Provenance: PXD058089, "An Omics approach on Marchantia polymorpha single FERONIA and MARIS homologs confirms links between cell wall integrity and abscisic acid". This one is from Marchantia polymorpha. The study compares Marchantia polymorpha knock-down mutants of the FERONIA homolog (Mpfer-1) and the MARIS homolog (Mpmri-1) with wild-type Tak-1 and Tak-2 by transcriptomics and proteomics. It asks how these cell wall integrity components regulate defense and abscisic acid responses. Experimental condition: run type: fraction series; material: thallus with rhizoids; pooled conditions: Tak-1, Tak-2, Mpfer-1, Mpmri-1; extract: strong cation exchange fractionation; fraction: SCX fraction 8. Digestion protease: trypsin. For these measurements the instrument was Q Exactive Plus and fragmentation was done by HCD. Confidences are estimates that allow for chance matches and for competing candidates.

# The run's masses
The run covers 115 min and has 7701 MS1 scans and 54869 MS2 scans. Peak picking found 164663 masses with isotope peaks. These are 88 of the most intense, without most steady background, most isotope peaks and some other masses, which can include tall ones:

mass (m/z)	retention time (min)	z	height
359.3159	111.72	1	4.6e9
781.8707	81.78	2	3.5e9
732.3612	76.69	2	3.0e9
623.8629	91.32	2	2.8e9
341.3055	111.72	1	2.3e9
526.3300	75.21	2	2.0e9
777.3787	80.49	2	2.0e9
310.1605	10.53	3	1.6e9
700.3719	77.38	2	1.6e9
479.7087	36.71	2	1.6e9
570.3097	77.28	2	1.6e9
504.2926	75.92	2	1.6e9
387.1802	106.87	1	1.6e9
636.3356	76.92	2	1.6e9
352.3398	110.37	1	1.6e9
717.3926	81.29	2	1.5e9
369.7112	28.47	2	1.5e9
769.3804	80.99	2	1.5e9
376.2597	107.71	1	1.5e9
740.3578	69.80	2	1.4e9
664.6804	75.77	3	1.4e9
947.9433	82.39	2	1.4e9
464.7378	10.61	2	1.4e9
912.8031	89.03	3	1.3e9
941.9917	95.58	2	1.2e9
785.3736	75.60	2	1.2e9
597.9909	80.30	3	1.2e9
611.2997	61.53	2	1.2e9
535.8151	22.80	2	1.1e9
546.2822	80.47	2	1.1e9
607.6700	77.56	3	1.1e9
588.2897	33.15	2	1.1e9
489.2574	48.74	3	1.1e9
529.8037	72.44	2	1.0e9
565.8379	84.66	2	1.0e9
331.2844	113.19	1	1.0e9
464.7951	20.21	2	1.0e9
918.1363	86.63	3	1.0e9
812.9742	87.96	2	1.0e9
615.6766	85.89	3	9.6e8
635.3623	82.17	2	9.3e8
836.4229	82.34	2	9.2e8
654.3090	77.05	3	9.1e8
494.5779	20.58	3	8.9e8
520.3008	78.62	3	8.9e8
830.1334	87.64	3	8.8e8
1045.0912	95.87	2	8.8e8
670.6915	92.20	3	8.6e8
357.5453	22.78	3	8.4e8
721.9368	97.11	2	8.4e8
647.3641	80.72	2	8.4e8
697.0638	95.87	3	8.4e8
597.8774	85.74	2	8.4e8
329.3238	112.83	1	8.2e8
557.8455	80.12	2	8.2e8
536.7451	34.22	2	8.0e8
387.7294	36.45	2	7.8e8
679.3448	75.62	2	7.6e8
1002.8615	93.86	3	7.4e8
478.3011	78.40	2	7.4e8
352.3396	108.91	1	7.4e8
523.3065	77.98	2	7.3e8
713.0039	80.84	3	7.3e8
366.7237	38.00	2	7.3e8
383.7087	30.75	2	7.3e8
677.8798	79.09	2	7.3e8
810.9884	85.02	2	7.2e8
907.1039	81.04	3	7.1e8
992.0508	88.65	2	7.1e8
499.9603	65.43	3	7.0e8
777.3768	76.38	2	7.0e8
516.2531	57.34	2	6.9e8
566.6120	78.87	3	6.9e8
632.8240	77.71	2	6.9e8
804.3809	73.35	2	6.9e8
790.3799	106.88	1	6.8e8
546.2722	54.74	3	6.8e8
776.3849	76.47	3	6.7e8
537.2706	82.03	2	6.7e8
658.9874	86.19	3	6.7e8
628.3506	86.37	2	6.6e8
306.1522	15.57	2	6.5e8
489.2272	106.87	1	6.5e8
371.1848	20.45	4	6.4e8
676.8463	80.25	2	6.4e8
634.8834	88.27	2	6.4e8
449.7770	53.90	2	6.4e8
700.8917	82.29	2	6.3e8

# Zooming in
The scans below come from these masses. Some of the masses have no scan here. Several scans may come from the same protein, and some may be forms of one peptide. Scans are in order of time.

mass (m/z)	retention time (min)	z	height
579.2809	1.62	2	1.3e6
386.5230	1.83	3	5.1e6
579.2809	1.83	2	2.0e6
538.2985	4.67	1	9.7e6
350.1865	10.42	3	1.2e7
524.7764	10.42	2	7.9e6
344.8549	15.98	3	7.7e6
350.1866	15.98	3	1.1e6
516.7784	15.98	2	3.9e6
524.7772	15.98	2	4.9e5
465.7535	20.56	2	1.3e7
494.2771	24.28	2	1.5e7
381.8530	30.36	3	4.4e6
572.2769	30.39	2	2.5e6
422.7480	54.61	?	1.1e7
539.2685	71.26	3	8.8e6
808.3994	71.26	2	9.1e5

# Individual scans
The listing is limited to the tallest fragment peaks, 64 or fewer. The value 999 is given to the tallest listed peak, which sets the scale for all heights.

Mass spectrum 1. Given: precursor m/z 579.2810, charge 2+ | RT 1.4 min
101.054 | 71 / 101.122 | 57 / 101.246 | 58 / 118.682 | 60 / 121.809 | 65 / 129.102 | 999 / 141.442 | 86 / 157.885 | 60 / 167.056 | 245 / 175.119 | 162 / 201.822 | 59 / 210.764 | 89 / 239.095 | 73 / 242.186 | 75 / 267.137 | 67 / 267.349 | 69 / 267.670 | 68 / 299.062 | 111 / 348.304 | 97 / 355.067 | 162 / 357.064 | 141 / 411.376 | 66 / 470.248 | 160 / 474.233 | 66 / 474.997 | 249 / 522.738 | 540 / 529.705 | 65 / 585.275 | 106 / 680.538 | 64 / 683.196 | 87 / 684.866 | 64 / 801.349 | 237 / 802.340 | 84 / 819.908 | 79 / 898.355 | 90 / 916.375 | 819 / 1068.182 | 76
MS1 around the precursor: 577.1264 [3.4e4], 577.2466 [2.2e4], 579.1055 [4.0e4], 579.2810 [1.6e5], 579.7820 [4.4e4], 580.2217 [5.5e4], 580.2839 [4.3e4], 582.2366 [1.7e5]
Peak assignments: y1 +R (175.119) | y4 +SAH (470.248) | y5 +D (585.275) | y7 +SE (801.349) | y8 +D (916.375) | y9²⁺ +K (522.738) | b2 +IK (242.186)
Suggested sequence: IKDSEDSAHR
How sure: very high, 99%
Lower-ranked matches: none close
Source protein: Kinesin motor domain-containing protein (AXG93_3242s1210, A0A176WHD9)

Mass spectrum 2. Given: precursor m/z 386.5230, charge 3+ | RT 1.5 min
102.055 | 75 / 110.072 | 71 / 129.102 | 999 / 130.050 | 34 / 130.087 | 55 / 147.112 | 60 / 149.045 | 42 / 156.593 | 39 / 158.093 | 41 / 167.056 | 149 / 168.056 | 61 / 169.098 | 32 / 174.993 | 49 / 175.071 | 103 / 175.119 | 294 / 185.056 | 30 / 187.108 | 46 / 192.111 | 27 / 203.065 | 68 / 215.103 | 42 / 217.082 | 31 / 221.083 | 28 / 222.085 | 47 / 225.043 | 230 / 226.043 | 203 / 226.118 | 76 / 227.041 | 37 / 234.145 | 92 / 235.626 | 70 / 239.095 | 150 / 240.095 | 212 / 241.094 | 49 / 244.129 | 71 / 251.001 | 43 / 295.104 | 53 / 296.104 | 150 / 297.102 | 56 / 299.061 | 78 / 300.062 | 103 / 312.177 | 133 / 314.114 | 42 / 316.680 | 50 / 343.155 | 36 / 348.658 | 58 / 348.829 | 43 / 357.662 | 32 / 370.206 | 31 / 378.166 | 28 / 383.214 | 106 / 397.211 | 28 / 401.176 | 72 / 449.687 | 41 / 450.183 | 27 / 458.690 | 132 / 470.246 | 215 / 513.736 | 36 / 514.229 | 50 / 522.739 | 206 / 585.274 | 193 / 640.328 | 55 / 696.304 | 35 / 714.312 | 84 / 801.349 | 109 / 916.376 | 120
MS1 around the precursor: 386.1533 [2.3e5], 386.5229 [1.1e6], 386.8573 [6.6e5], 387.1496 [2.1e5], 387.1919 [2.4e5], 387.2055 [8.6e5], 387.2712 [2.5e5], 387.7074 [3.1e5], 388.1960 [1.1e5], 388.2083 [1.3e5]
Same neutral mass as scan 1, at another charge and at about the same time. The peaks in common include scan 1's y1, y4, y5, y7, y8 and y9²⁺.
Peak assignments: y1 +R (175.119) | y2 +H (312.177) | y2²⁺ (156.593) | y3 +A (383.214) | y3²⁺ (192.111) | y4 +S (470.246) | y4²⁺ (235.626) | y5 +D (585.274) | y6 +E (714.312) | y6²⁺ (357.662) | y7 +S (801.349) | y7²⁺ (401.176) | y8 +D (916.376) | y8²⁺ (458.690) | y9²⁺ +K (522.739) | y9³⁺ (348.829) | y1-NH3 (158.093) | y6-H2O (696.304) | y6-H2O²⁺ (348.658) | y8-H2O²⁺ (449.687) | y8-NH3²⁺ (450.183) | y9-H2O²⁺ (513.736) | y9-NH3²⁺ (514.229) | immonium E (102.055) | immonium H (110.072)
Suggested sequence: IKDSEDSAHR
How sure: very high, 99%
Lower-ranked matches: none close
Source protein: Kinesin motor domain-containing protein (AXG93_3242s1210, A0A176WHD9)

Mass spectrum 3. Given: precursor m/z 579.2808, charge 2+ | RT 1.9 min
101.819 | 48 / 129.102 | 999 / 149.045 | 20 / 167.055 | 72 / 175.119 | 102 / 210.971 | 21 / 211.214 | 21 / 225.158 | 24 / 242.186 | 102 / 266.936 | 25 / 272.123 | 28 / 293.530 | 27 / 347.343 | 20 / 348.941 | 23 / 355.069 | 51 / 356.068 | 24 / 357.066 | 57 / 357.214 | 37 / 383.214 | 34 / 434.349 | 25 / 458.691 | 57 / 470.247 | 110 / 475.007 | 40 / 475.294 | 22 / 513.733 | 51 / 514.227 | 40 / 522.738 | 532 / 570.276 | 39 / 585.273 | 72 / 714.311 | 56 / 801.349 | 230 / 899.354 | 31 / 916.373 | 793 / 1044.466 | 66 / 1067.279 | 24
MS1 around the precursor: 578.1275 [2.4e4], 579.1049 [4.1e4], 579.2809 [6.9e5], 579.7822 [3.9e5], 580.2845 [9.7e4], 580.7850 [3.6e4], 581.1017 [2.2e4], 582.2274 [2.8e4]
The same neutral mass as scan 2, at another charge and at about the same time. The peaks in common include that scan's y3, y4, y5, y6, y7, y8, y8²⁺ and y9²⁺.
Peak assignments: y1 +R (175.119) | y3 +AH (383.214) | y4 +S (470.247) | y5 +D (585.273) | y6 +E (714.311) | y7 +S (801.349) | y8 +D (916.373) | y8²⁺ (458.691) | y9 +K (1044.466) | y9²⁺ (522.738) | b2 +IK (242.186) | b3 +D (357.214) | y8-NH3 (899.354) | y9-H2O²⁺ (513.733) | y9-NH3²⁺ (514.227) | b2-NH3 (225.158) | parent-H2O²⁺ (570.276)
Suggested sequence: IKDSEDSAHR
How sure: very high, 99%
Lower-ranked matches: none close
Source protein: Kinesin motor domain-containing protein (AXG93_3242s1210, A0A176WHD9)

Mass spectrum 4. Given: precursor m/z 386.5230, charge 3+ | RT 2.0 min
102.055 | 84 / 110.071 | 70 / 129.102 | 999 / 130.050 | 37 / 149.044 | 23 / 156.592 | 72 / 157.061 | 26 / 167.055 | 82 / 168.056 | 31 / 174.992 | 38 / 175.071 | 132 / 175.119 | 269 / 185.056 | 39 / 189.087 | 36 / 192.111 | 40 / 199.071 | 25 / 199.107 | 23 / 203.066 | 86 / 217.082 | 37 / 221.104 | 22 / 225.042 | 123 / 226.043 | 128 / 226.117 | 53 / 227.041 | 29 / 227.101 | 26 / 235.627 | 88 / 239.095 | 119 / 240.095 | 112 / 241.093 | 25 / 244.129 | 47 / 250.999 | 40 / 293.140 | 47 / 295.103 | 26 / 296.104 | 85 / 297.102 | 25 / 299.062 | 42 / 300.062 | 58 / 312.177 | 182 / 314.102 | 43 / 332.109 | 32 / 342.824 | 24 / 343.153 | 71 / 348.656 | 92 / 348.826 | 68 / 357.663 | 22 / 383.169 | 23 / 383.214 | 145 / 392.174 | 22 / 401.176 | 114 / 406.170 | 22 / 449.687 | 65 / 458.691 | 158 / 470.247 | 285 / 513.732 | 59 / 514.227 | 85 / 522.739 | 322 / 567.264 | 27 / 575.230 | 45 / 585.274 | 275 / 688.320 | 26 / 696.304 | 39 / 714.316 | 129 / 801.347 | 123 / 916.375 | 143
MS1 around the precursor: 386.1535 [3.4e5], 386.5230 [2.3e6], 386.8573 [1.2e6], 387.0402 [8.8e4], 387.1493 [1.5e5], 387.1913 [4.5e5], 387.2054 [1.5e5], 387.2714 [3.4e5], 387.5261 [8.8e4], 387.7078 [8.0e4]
The same precursor as scan 2 and at about the same time. The peaks in common include scan 2's y6, y6²⁺, y7, y7²⁺, y8, y8²⁺, y9²⁺ and y9³⁺.
Peak assignments: y1 +R (175.119) | y2 +H (312.177) | y2²⁺ (156.592) | y3 +A (383.214) | y3²⁺ (192.111) | y4 +S (470.247) | y4²⁺ (235.627) | y5 +D (585.274) | y5²⁺ (293.140) | y6 +E (714.316) | y6²⁺ (357.663) | y7 +S (801.347) | y7²⁺ (401.176) | y8 +D (916.375) | y8²⁺ (458.691) | y9²⁺ +K (522.739) | y9³⁺ (348.826) | b6 (688.320) | y5-H2O (567.264) | y6-H2O (696.304) | y6-H2O²⁺ (348.656) | y7-H2O²⁺ (392.174) | y8-H2O²⁺ (449.687) | y9-H2O²⁺ (513.732) | y9-NH3²⁺ (514.227) | DS-CO internal (175.071) | DS-H2O internal (185.056) | SE-CO internal (189.087) | SE-H2O internal (199.071) | DS internal (203.066) | SE internal (217.082) | KD internal (244.129) | DSE internal (332.109) | immonium E (102.055) | immonium H (110.071)
Suggested sequence: IKDSEDSAHR
How sure: very high, 99%
Lower-ranked matches: none close
Source protein: Kinesin motor domain-containing protein (AXG93_3242s1210, A0A176WHD9)

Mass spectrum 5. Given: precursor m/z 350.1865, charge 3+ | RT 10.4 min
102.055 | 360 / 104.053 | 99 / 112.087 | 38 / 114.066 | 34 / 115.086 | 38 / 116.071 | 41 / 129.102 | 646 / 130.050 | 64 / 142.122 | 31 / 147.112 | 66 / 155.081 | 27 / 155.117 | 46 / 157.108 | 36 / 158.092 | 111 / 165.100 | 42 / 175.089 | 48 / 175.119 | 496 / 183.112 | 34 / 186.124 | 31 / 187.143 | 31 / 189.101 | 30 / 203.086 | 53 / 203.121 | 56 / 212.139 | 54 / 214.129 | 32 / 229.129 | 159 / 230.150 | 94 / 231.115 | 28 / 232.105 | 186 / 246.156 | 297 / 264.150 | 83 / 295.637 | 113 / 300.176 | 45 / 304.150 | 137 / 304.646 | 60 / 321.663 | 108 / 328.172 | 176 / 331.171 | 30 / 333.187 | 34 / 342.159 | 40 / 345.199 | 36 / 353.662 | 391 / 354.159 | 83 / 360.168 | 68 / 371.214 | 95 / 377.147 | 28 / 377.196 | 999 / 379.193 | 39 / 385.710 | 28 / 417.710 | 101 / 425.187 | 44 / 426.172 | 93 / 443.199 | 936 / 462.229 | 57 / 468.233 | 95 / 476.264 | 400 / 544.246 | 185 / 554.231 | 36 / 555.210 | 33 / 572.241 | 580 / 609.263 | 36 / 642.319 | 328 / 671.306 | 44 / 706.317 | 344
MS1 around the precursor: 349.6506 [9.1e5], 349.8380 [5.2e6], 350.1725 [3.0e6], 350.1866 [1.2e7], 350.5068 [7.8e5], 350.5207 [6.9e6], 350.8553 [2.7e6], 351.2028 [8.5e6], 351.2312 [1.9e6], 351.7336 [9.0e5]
Peak assignments: y1 +R (175.119) | y2 +A (246.156) | y3 +S (333.187) | y4 +E (462.229) | y5 +M[+15.9949] (609.263) | y6 +P (706.317) | y6²⁺ (353.662) | y7²⁺ +K (417.710) | y8²⁺ +T (468.233) | y1-H2O (157.108) | y1-NH3 (158.092) | y2-NH3 (229.129) | y6-CH4SO (642.319) | y6-CH4SO²⁺ (321.663) | y7-CH4SO²⁺ (385.710) | a2 (187.143) | immonium E (102.055) | immonium M (104.053) | immonium R-NH3 (112.087)
Suggested sequence: LTKPM[+15.9949]ESAR
How sure: very high, 99%
Lower-ranked matches: none close
Source protein: Kinesin motor domain-containing protein (AXG93_3242s1210, A0A176WHD9)
Looks chimeric with: RGNDEVMAR/3 at m/z 349.84, with b2 (214.129) | b3 (328.172) | y3 (377.196) | b4 (443.199) | y4 (476.264) | b5 (572.241) | b6 (671.306)

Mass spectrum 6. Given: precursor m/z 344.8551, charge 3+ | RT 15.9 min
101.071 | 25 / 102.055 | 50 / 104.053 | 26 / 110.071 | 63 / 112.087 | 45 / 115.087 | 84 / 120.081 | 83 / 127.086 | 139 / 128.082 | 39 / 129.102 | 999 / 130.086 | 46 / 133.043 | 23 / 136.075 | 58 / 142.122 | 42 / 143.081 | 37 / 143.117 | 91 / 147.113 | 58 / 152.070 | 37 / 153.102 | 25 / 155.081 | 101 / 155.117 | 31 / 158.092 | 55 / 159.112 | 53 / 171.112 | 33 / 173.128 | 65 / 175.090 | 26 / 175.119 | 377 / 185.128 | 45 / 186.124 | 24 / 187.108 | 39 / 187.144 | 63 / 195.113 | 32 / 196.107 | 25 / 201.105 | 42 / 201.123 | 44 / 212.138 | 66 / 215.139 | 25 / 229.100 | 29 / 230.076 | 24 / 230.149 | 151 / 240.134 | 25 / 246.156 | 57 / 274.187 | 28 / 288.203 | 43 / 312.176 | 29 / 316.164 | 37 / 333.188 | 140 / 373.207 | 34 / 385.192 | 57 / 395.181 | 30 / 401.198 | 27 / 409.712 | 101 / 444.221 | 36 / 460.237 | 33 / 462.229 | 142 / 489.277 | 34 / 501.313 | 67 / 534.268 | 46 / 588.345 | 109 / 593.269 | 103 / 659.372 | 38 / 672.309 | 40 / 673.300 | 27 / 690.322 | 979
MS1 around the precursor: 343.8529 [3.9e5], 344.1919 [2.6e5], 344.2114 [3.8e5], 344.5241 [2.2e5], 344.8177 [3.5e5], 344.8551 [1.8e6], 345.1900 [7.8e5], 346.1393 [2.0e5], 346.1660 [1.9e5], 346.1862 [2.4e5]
Relative to scan 5, the neutral mass is about 15.99 Da lighter. Shared peaks include scan 5's y1, y2, y3 and y4. Moved by the same mass, divided by the ion's charge: that scan's y5 to 593.269, y6 to 690.322, y7²⁺ to 409.712, y8²⁺ to 460.237.
Peak assignments: y1 +R (175.119) | y2 +A (246.156) | y3 +S (333.188) | y4 +E (462.229) | y5 +M (593.269) | y6 +P (690.322) | y7²⁺ +K (409.712) | y8²⁺ +T (460.237) | b2 +LT (215.139) | y1-NH3 (158.092) | y3-NH3 (316.164) | y4-H2O (444.221) | y6-H2O (672.309) | y6-NH3 (673.300) | y7-NH3²⁺ (401.198) | a2 (187.144) | PM-CO internal (201.105) | TK-H2O internal (212.138) | PM internal (229.100) | TK internal (230.149) | immonium E (102.055) | immonium M (104.053) | immonium R-NH3 (112.087)
Suggested sequence: LTKPMESAR
How sure: very high, 99%
Lower-ranked matches: none close
Source protein: Kinesin motor domain-containing protein (AXG93_3242s1210, A0A176WHD9)

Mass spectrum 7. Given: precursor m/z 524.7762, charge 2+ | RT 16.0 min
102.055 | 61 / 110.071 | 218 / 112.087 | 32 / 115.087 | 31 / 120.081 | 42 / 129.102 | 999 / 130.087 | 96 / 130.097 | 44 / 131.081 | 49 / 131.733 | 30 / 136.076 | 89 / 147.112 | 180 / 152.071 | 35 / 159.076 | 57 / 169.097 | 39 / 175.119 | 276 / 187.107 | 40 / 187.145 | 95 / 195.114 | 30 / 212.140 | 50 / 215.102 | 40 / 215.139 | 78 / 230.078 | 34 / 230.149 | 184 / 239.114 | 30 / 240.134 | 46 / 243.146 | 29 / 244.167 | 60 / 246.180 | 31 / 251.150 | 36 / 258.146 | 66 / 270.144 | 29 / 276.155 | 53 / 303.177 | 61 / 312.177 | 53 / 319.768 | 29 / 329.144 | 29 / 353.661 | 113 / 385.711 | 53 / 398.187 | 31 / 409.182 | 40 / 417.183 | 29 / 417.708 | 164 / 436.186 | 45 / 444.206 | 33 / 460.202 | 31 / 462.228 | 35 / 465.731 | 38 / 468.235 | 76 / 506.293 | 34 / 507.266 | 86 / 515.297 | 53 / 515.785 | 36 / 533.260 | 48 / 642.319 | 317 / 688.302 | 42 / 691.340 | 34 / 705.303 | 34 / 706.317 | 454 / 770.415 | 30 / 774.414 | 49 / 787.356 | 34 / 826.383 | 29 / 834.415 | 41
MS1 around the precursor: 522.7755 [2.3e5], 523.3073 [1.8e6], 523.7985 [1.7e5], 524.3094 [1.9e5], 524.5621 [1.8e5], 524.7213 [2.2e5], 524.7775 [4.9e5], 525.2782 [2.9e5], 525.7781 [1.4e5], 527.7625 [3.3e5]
Same neutral mass as scan 5, in a different charge state, but 6 min later. The peaks in common include scan 5's y1, y4, y6, y6²⁺, y7²⁺ and y8²⁺.
Peak assignments: y1 +R (175.119) | y4 +ESA (462.228) | y6 +PM[+15.9949] (706.317) | y6²⁺ (353.661) | y7 +K (834.415) | y7²⁺ (417.708) | y8²⁺ +T (468.235) | b2 +LT (215.139) | y6-CH4SO (642.319) | y6-H2O (688.302) | y7-CH4SO (770.415) | y7-CH4SO²⁺ (385.711) | a2 (187.145) | immonium E (102.055) | immonium R-NH3 (112.087)
Suggested sequence: LTKPM[+15.9949]ESAR
How sure: very high, 98%
Lower-ranked matches: none close
Source protein: Kinesin motor domain-containing protein (AXG93_3242s1210, A0A176WHD9)

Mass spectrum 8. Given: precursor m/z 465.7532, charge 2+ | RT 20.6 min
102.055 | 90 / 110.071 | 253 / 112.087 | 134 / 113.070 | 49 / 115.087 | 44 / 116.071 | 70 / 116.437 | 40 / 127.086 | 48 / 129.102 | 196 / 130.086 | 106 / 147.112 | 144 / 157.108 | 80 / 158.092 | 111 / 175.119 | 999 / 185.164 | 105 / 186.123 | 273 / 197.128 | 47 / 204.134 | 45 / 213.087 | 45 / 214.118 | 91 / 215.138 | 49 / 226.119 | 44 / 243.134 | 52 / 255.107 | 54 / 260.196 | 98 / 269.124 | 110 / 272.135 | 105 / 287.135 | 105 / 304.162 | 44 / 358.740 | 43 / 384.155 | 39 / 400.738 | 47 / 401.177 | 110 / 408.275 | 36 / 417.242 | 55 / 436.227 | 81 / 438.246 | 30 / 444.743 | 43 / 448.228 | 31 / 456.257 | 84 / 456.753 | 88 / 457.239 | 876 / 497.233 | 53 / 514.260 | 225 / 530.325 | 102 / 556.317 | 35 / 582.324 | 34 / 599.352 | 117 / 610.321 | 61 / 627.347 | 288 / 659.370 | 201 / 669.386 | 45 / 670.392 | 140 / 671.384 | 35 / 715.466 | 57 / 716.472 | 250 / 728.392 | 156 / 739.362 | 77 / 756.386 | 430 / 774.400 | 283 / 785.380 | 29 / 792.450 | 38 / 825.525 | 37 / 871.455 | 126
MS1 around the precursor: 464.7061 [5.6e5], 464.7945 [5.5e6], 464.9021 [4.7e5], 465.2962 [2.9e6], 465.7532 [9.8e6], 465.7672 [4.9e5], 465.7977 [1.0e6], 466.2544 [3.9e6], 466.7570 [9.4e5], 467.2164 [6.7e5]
Peak assignments: y1 +R (175.119) | y2 +E (304.162) | y3 +I (417.242) | y4 +L (530.325) | y5 +E (659.370) | y6 +D (774.400) | b2 +RD (272.135) | b3 +E (401.177) | b4 +L (514.260) | b5 +I (627.347) | b6 +E (756.386) | y1-H2O (157.108) | y1-NH3 (158.092) | y2-NH3 (287.135) | b2-NH3 (255.107) | b3-NH3 (384.155) | b4-NH3 (497.233) | b5-NH3 (610.321) | b6-NH3 (739.362) | a5 (599.352) | a6 (728.392) | parent-NH3²⁺ (457.239) | EL-CO internal (215.138) | EL internal (243.134) | immonium E (102.055) | immonium R-NH3 (112.087)
Suggested sequence: RDELIER
How sure: very high, 99%
Lower-ranked matches: none close
Source protein: Kinesin motor domain-containing protein (AXG93_3242s1210, A0A176WHD9)

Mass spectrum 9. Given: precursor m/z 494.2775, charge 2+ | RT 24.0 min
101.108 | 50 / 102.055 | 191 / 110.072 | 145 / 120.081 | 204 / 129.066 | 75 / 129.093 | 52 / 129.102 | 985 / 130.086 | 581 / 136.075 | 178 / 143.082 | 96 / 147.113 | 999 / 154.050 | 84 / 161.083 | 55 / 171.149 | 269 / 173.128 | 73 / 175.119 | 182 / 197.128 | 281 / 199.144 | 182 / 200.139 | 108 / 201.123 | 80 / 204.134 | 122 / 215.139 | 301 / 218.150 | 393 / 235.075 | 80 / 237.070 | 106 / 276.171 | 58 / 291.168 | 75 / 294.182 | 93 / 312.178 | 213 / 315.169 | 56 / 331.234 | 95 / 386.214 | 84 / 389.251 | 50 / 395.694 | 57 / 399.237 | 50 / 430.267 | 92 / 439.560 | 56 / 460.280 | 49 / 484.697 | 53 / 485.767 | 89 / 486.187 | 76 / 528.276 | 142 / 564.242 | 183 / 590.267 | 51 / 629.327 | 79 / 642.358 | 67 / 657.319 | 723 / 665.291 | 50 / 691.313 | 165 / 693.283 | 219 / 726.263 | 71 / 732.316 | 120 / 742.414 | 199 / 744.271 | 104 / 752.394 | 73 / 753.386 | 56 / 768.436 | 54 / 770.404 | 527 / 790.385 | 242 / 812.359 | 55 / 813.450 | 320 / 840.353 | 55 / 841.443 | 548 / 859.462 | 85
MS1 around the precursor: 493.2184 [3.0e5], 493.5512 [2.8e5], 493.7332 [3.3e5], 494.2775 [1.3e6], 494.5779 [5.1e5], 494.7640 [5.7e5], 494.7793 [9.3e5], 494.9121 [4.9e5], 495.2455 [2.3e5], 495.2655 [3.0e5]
Peak assignments: y1 +K (147.113) | y2 +A (218.150) | y3 +L (331.234) | y4 +E (460.280) | b3 +RLE (399.237) | b4 +E (528.276) | b5 +E (657.319) | b6 +L (770.404) | b7 +A (841.443) | y1-H2O (129.102) | y1-NH3 (130.086) | y2-H2O (200.139) | y2-NH3 (201.123) | b6-H2O (752.394) | a5 (629.327) | a7 (813.450) | parent-NH3²⁺ (485.767) | immonium K (101.108) | immonium E (102.055)
Suggested sequence: RLEEELAK
How sure: very high, 99%
Lower-ranked matches: none close
Source protein: Kinesin motor domain-containing protein (AXG93_3242s1210, A0A176WHD9)

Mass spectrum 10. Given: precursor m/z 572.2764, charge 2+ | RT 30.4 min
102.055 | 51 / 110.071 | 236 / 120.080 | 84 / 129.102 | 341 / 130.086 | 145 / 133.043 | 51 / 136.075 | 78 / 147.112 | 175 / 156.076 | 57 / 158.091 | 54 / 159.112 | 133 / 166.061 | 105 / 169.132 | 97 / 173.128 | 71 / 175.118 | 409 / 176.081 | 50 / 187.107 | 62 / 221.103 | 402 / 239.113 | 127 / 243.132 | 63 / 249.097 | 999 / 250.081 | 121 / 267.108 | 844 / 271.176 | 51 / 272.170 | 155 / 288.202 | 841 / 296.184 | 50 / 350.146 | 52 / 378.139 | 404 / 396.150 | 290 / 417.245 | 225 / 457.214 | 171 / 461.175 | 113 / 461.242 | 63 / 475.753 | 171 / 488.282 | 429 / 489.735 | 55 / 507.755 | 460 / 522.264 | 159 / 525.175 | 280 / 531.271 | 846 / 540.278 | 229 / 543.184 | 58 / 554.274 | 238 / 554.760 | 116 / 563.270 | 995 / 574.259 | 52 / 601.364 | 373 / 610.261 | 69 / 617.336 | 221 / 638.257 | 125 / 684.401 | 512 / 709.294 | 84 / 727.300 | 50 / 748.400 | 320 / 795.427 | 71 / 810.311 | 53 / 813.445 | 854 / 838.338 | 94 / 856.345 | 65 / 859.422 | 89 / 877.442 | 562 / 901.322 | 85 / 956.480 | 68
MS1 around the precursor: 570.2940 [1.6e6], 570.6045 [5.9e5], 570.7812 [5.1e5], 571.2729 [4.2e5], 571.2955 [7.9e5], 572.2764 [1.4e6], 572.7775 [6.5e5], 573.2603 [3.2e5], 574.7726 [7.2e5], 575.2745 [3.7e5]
Peak assignments: y1 +R (175.118) | y2 +I (288.202) | y3 +E (417.245) | y4 +A (488.282) | y5 +L (601.364) | y6 +M[+15.9949] (748.400) | y7 +E (877.442) | y8²⁺ +H (507.755) | b2 +EH (267.108) | b3 +E (396.150) | b4 +M[+15.9949] (543.184) | b6 +LA (727.300) | b7 +E (856.345) | y1-NH3 (158.091) | y2-NH3 (271.176) | y6-CH4SO (684.401) | y7-CH4SO (813.445) | y8-CH4SO²⁺ (475.753) | b2-H2O (249.097) | b3-H2O (378.139) | b4-H2O (525.175) | b5-H2O (638.257) | b6-H2O (709.294) | b7-H2O (838.338) | a1 (102.055) | a2 (239.113) | parent-CH4SO²⁺ (540.278) | parent-H2O²⁺ (563.270) | EI internal (243.132) | immonium H (110.071)
Suggested sequence: EHEM[+15.9949]LAEIR
How sure: very high, 99%
Lower-ranked matches: none close
Source protein: Kinesin motor domain-containing protein (AXG93_3242s1210, A0A176WHD9)

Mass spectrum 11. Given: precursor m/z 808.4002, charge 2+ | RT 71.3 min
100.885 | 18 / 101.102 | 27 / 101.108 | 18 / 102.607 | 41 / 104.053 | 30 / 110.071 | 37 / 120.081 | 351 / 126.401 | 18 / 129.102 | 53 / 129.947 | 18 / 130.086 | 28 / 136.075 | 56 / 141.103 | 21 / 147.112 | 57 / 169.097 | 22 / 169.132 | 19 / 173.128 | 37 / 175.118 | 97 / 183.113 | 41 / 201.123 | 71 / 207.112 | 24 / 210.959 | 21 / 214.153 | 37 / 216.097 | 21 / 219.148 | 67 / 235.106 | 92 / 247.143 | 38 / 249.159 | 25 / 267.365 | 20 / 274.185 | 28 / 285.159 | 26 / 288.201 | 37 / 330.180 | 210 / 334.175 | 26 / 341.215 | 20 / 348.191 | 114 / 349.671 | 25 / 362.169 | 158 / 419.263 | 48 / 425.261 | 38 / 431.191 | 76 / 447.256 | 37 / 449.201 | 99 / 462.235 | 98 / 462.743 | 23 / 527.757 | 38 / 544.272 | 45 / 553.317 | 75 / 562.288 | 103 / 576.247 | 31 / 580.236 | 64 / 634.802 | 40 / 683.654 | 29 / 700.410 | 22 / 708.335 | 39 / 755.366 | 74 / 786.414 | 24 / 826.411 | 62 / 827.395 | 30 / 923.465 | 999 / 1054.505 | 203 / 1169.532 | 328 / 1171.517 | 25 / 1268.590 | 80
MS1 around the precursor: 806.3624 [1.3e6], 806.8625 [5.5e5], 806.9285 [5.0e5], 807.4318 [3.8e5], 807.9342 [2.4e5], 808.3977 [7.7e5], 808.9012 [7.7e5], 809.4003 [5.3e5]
Peak assignments: y1 +R (175.118) | y2 +L (288.201) | y3 +H (425.261) | y4 +Q (553.317) | y7 +ASD (826.411) | y8 +P (923.465) | y8²⁺ (462.235) | y9 +M (1054.505) | y9²⁺ (527.757) | y10 +D (1169.532) | y11 +V (1268.590) | y11²⁺ (634.802) | y12²⁺ +F (708.335) | b2 +IS (201.123) | b3 +F (348.191) | b4 +V (447.256) | b5 +D (562.288) | b2-H2O (183.113) | b3-H2O (330.180) | b5-H2O (544.272) | a2 (173.128) | a4 (419.263) | PA-CO internal (141.103) | PA internal (169.097) | SF-CO internal (207.112) | FV-CO internal (219.148) | SF internal (235.106) | FV internal (247.143) | SFV internal (334.175) | FVD internal (362.169) | SFVD internal (449.201) | immonium M (104.053) | immonium H (110.071) | immonium F (120.081)
Suggested sequence: ISFVDMPASDQHLR
How sure: very high, 99%
Lower-ranked matches: none close
Source protein: Kinesin motor domain-containing protein (AXG93_3242s1210, A0A176WHD9)

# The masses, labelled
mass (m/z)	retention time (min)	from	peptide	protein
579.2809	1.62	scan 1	IKDSEDSAHR	Kinesin motor domain-containing protein (A0A176WHD9)
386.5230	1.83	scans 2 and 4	IKDSEDSAHR	Kinesin motor domain-containing protein (A0A176WHD9)
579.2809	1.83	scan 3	IKDSEDSAHR	Kinesin motor domain-containing protein (A0A176WHD9)
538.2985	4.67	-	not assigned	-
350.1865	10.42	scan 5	LTKPM[+15.9949]ESAR	Kinesin motor domain-containing protein (A0A176WHD9)
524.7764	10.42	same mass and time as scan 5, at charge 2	LTKPM[+15.9949]ESAR	Kinesin motor domain-containing protein (A0A176WHD9)
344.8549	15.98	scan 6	LTKPMESAR	Kinesin motor domain-containing protein (A0A176WHD9)
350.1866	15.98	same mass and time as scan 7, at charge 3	LTKPM[+15.9949]ESAR	Kinesin motor domain-containing protein (A0A176WHD9)
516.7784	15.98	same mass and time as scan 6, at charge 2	LTKPMESAR	Kinesin motor domain-containing protein (A0A176WHD9)
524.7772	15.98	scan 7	LTKPM[+15.9949]ESAR	Kinesin motor domain-containing protein (A0A176WHD9)
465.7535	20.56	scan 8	RDELIER	Kinesin motor domain-containing protein (A0A176WHD9)
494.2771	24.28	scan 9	RLEEELAK	Kinesin motor domain-containing protein (A0A176WHD9)
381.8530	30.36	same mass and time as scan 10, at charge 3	EHEM[+15.9949]LAEIR	Kinesin motor domain-containing protein (A0A176WHD9)
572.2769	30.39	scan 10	EHEM[+15.9949]LAEIR	Kinesin motor domain-containing protein (A0A176WHD9)
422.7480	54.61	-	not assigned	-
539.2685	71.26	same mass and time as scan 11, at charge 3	ISFVDMPASDQHLR	Kinesin motor domain-containing protein (A0A176WHD9)
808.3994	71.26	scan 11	ISFVDMPASDQHLR	Kinesin motor domain-containing protein (A0A176WHD9)

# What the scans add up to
- Scans 1, 2, 3, 4, 5, 6, 7, 8, 9, 10 and 11: 6 peptides of Kinesin motor domain-containing protein (AXG93_3242s1210, A0A176WHD9). These scans cover residues 391-404, 566-580, 592-600, 615-624 and 711-719 of its 1271 residues.